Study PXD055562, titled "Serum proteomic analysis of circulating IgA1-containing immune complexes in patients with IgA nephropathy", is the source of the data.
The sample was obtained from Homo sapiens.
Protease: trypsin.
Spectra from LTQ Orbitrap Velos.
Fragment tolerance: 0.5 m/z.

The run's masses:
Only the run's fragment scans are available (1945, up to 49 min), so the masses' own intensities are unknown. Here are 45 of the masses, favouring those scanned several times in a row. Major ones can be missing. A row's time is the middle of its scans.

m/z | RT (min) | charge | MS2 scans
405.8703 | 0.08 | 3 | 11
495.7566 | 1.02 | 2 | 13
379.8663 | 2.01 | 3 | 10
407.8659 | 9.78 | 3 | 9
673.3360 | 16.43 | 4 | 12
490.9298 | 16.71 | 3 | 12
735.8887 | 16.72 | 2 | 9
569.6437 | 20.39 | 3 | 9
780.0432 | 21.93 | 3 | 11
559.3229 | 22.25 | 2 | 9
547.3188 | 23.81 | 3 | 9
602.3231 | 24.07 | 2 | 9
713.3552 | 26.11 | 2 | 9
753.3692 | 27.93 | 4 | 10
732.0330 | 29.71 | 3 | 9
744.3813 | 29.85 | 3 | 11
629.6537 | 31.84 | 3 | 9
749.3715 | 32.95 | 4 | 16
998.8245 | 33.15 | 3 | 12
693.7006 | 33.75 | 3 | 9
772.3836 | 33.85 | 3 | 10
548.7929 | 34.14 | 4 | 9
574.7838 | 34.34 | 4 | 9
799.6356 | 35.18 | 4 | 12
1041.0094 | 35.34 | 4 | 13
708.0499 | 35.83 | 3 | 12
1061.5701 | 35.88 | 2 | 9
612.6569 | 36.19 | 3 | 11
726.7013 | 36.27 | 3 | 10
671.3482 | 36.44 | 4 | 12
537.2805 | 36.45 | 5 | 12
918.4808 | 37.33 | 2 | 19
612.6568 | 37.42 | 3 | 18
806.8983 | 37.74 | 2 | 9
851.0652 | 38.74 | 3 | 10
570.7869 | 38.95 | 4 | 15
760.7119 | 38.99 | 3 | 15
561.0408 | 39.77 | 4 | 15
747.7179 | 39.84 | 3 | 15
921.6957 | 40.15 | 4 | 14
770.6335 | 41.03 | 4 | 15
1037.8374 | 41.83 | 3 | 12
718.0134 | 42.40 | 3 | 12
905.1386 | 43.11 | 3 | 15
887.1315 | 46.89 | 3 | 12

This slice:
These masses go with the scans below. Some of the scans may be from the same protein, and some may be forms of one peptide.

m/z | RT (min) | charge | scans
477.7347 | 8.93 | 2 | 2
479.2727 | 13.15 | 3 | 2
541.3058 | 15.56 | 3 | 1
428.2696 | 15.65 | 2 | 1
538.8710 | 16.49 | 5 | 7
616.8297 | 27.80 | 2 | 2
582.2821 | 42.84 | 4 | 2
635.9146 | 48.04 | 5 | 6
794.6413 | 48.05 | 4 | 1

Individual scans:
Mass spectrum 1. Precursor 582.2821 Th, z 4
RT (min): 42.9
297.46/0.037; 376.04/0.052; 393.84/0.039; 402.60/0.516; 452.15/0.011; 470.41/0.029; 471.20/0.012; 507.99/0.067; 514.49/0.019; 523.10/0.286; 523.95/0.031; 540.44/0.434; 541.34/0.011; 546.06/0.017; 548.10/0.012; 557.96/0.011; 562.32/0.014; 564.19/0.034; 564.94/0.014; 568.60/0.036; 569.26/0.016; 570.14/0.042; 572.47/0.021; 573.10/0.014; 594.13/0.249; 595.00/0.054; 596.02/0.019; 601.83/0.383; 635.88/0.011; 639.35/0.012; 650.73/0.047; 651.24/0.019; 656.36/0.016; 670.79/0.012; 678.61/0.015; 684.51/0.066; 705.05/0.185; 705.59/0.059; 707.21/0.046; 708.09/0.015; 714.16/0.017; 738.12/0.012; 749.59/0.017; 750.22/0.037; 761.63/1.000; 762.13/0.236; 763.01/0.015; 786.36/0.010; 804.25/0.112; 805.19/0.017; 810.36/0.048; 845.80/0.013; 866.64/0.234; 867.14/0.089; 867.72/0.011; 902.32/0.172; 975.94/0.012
Possible sequences:
1. (-17.03)-QGKKPGGSSGGGRSGELQGDEAQR (very likely)
Annotated peaks: 402.60: y7(2+), 523.10: y9(2+), 810.36: b9, 867.14: b10, 762.13: b17(2+)

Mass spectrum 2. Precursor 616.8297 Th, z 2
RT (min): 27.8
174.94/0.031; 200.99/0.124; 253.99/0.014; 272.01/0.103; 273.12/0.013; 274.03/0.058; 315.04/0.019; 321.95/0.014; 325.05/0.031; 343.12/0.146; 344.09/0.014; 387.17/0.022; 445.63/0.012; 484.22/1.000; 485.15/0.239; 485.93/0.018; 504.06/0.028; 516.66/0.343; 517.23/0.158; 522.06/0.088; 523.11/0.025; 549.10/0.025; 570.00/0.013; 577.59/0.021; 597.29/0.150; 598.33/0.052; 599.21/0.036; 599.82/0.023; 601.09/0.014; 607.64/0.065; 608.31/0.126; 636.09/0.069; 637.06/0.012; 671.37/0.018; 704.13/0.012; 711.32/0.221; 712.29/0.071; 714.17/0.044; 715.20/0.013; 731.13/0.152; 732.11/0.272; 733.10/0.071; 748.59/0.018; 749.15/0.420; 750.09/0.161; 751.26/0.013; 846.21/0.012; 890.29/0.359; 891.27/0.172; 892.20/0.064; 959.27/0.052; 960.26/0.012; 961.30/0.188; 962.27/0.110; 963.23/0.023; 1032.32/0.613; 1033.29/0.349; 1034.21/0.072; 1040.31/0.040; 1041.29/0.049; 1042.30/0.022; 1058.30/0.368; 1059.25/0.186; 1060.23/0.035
Possible sequences: not identified

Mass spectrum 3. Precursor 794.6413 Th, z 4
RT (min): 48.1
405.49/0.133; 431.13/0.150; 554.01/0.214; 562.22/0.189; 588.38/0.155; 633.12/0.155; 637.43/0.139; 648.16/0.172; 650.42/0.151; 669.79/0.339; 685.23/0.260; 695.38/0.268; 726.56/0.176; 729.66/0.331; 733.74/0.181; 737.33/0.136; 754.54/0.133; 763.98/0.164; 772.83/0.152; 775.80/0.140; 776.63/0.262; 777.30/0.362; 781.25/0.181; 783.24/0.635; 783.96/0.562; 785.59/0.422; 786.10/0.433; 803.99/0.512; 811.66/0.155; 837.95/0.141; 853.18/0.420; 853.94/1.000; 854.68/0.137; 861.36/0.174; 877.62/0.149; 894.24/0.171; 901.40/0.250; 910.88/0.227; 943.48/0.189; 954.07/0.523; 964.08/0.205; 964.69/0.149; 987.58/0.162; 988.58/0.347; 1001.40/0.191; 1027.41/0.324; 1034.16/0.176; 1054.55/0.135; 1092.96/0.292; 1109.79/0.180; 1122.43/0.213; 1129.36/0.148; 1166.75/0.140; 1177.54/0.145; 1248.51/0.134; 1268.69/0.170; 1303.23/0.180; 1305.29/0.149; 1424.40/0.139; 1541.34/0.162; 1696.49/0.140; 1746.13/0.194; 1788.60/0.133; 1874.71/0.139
Possible sequences:
1. ADVQAHGEGQEFSITCLVDEEEMKKLLR (very likely)
Annotated peaks: 588.38: y9(2+), 695.38: y11(2+), 853.94: y14(2+), 910.88: y15(2+), 954.07: y16(2+), 1027.41: y17(2+), 1122.43: b11, 786.10: b15(2+), 894.24: b17(2+), 943.48: b18(2+), 1268.69: y22-18(2+), 726.56: b14-18(2+), 777.30: b15-18(2+) or b15-17(2+), 1001.40: b27(3+) or b19(2+)

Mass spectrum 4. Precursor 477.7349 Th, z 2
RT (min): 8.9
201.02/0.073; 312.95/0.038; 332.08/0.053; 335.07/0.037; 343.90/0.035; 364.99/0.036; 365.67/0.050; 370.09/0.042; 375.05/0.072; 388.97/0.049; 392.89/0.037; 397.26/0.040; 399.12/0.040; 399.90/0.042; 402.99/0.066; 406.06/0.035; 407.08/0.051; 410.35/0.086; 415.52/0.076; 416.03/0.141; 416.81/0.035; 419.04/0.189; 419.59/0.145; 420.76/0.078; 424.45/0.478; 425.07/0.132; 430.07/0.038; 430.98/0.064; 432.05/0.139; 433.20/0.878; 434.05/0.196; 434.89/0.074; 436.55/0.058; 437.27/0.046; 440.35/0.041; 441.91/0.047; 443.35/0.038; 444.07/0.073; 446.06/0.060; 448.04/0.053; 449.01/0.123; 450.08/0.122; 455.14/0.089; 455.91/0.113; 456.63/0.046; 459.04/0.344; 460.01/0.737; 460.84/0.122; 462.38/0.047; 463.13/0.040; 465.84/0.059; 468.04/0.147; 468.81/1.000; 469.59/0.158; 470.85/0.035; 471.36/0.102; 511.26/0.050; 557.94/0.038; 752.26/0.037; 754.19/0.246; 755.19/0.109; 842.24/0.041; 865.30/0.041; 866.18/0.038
Possible sequences:
1. LSNENHGIA (very likely)
Annotated peaks: 397.26: y4, 511.26: y5, 754.19: y7, 201.02: b2, 444.07: b4, 752.26: b7, 865.30: b8, 433.20: b8(2+), 468.81: precursor-18(2+), 755.19: y7 iso1

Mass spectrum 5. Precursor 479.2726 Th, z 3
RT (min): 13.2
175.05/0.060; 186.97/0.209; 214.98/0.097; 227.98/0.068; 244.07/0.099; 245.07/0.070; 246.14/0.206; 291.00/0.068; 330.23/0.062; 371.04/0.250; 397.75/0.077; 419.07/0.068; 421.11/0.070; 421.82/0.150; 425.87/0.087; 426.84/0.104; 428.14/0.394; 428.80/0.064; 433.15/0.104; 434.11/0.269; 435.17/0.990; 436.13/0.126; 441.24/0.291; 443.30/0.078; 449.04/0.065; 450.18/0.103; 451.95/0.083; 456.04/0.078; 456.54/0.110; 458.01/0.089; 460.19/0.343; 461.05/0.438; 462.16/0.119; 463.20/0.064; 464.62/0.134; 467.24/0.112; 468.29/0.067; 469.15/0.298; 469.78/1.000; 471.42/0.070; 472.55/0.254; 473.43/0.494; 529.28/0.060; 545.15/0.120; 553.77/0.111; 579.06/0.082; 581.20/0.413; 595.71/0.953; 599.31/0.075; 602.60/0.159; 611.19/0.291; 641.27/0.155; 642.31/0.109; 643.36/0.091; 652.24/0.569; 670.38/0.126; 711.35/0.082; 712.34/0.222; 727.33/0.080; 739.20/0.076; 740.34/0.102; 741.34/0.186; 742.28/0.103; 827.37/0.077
Possible sequences:
1. TIDRLAGKPTHIN (near certain)
Annotated peaks: 246.14: y2, 581.20: y5, 553.77: y10(2+), 611.19: y11(2+), 214.98: b2, 330.23: b3, 599.31: b5, 670.38: b6, 727.33: b7, 428.14: b8(2+), 595.71: b11(2+), 652.24: b12(2+), 469.15: b4-17, 473.43: precursor-18(3+)

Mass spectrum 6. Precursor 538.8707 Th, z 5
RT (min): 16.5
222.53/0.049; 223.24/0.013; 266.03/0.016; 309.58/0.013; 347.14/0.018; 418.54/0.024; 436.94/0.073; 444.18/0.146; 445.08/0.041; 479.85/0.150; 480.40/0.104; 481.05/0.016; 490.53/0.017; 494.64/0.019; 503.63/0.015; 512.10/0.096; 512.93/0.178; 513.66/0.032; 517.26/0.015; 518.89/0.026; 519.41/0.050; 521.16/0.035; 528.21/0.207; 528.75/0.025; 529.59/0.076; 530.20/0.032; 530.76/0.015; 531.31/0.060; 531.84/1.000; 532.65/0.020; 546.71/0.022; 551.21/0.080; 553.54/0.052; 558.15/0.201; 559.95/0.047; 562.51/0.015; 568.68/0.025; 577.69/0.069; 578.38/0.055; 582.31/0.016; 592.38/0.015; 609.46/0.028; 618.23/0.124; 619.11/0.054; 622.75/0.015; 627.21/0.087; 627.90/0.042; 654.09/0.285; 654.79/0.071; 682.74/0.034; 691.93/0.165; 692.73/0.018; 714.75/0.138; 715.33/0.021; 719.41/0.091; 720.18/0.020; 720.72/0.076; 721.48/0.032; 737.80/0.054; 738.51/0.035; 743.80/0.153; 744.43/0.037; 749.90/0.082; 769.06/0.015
Possible sequences:
1. ADYEKHKVYACEVTHQGLSSPVTK (near certain)
Annotated peaks: 444.18: y4, 531.31: y5, 618.23: y6, 627.21: y12(2+), 719.41: b12(2+), 479.85: b12(3+), 654.09: b17(3+), 749.90: b20(3+), 691.93: y13(2+) or b18(3+), 743.80: y14(2+) or b20-18(3+), 445.08: y4 iso1, 619.11: y6 iso1

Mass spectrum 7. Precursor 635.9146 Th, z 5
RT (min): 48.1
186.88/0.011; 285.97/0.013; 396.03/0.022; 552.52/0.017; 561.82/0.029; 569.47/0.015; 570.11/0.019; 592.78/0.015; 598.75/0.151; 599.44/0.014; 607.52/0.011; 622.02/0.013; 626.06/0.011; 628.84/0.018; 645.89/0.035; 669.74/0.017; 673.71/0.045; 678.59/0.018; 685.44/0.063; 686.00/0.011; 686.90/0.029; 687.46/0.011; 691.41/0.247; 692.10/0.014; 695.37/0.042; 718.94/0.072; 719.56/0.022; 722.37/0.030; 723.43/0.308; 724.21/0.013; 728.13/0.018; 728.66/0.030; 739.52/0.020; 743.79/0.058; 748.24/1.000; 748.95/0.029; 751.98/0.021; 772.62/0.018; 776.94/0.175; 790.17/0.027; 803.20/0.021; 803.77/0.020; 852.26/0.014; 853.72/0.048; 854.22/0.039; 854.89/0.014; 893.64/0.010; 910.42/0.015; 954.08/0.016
Possible sequences:
1. ADVQAHGEGQEFSITCLVDEEEMKKLLR (very likely)
Annotated peaks: 645.89: y10(2+), 695.37: y11(2+), 751.98: y12(2+), 854.22: y14(2+), 685.44: y17(3+), 728.66: y18(3+), 561.82: b11(2+), 776.94: b15-18(2+)

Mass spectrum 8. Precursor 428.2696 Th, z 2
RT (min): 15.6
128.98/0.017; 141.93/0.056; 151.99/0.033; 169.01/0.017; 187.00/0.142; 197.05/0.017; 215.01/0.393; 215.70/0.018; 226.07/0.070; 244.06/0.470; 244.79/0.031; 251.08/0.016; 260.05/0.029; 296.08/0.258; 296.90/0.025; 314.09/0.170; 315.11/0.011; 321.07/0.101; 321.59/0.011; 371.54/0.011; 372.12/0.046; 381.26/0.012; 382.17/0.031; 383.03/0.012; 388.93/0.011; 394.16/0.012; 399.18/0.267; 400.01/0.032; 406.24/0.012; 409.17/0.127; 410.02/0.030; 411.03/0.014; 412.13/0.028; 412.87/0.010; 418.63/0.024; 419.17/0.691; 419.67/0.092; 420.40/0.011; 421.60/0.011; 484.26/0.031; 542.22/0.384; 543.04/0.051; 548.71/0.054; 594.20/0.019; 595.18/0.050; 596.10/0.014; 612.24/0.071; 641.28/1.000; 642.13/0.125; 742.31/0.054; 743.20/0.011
Possible sequences:
1. ISLPLANK (toss-up)
Annotated peaks: 542.22: y5, 742.31: y7, 314.09: b3, 595.18: b6, 244.06: y2-17, 296.08: b3-18, 419.17: precursor-18(2+), 543.04: y5 iso1, 596.10: b6 iso1, 743.20: y7 iso1

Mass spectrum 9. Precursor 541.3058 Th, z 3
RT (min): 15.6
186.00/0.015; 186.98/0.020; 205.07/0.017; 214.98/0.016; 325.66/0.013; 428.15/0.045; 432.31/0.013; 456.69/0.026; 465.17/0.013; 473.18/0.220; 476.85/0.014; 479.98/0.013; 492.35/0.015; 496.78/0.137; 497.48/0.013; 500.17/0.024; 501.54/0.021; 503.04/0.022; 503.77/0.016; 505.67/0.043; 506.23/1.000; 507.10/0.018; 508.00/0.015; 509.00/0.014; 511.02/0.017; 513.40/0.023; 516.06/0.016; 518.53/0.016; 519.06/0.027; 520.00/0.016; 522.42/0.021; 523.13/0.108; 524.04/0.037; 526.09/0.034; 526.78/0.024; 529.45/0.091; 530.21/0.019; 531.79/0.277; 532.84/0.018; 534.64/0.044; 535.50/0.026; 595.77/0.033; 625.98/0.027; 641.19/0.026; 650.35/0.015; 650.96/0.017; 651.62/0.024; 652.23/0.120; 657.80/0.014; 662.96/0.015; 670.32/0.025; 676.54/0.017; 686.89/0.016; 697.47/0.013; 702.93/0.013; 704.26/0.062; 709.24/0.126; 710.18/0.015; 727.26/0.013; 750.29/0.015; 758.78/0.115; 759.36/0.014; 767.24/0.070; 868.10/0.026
Compared with scan 5, the neutral mass is about 186.10 Da heavier. Recurring here: scan 5's b8(2+) and b11(2+). Shifted by that mass, divided by the ion's charge: scan 5's y5 to 767.24 (y7 here), y11(2+) to 704.26 (y13(2+) here).
Possible sequences:
1. TIDRLAGKPTHINVS (near certain)
Annotated peaks: 767.24: y7, 704.26: y13(2+), 428.15: b8(2+), 595.77: b11(2+), 473.18: b13(3+), 758.78: b14(2+), 506.23: b14(3+), 709.24: b13(2+) or b7-18

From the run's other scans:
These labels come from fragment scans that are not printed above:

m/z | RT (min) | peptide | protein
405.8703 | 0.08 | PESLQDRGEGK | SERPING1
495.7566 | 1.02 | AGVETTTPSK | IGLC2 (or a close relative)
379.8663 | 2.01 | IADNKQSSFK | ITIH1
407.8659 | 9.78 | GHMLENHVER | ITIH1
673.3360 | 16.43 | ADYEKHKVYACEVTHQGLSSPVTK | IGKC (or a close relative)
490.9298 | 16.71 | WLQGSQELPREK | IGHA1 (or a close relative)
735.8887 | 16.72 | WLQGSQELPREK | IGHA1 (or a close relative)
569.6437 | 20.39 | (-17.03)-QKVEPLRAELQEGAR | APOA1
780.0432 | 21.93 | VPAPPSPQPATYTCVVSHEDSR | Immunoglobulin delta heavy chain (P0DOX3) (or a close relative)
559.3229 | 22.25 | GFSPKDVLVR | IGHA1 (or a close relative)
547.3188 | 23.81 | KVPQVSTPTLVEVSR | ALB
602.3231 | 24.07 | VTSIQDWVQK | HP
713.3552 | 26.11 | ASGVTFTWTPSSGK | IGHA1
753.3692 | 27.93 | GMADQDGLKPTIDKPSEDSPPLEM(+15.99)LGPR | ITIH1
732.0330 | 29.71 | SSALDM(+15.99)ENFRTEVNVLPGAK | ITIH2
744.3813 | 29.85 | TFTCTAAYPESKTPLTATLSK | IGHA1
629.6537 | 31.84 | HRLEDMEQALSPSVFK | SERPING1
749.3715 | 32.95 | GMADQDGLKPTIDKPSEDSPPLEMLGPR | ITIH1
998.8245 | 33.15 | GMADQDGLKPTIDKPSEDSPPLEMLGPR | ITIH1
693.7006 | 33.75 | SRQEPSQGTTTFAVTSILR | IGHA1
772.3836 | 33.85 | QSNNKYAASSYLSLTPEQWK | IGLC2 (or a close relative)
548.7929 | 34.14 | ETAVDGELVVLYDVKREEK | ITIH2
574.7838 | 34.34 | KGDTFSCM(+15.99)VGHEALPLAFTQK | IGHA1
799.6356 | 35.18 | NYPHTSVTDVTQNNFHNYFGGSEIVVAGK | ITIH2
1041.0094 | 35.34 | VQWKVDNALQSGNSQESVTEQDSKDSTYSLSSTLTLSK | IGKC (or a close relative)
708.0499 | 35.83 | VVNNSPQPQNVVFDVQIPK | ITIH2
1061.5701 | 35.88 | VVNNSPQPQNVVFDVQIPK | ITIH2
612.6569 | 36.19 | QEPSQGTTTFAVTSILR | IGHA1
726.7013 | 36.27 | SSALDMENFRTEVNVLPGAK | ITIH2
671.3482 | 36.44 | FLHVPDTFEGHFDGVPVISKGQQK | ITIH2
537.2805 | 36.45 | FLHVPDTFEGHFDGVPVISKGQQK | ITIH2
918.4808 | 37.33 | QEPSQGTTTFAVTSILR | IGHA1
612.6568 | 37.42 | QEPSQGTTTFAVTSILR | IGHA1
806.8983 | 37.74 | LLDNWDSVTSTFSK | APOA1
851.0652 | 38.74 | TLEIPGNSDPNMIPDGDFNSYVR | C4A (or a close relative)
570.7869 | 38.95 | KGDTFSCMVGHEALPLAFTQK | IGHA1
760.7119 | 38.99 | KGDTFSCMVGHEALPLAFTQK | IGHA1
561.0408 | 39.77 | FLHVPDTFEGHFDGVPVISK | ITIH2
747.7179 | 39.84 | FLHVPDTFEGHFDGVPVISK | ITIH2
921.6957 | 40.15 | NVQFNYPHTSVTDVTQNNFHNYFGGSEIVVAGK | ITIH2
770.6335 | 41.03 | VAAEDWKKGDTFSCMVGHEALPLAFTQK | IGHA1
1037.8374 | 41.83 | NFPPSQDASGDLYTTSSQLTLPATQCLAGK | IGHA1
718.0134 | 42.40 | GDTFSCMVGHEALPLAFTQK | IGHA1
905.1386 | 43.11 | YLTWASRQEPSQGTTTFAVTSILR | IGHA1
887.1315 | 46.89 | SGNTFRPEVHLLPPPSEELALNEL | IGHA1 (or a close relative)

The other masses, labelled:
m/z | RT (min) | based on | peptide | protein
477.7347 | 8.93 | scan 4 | LSNENHGIA | ITIH2
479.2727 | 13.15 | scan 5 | TIDRLAGKPTHIN | Immunoglobulin alpha-2 heavy chain (P0DOX2)
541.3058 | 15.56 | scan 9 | TIDRLAGKPTHINVS | Immunoglobulin alpha-2 heavy chain (P0DOX2)
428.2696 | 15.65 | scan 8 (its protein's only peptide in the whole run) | ISLPLANK (uncertain) | RBSN, if the peptide is right (rests on one peptide)
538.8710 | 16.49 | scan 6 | ADYEKHKVYACEVTHQGLSSPVTK | IGKC (or a close relative)
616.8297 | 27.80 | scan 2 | not assigned | -
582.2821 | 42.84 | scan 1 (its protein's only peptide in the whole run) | (-17.03)-QGKKPGGSSGGGRSGELQGDEAQR | SLCO3A1 (rests on one peptide)
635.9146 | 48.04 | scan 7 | ADVQAHGEGQEFSITCLVDEEEMKKLLR | ITIH1
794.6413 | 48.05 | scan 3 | ADVQAHGEGQEFSITCLVDEEEMKKLLR | ITIH1

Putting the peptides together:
- Scans 5 and 9: 2 peptides of Immunoglobulin alpha-2 heavy chain (P0DOX2). These scans cover residues 430-444 of its 455 residues.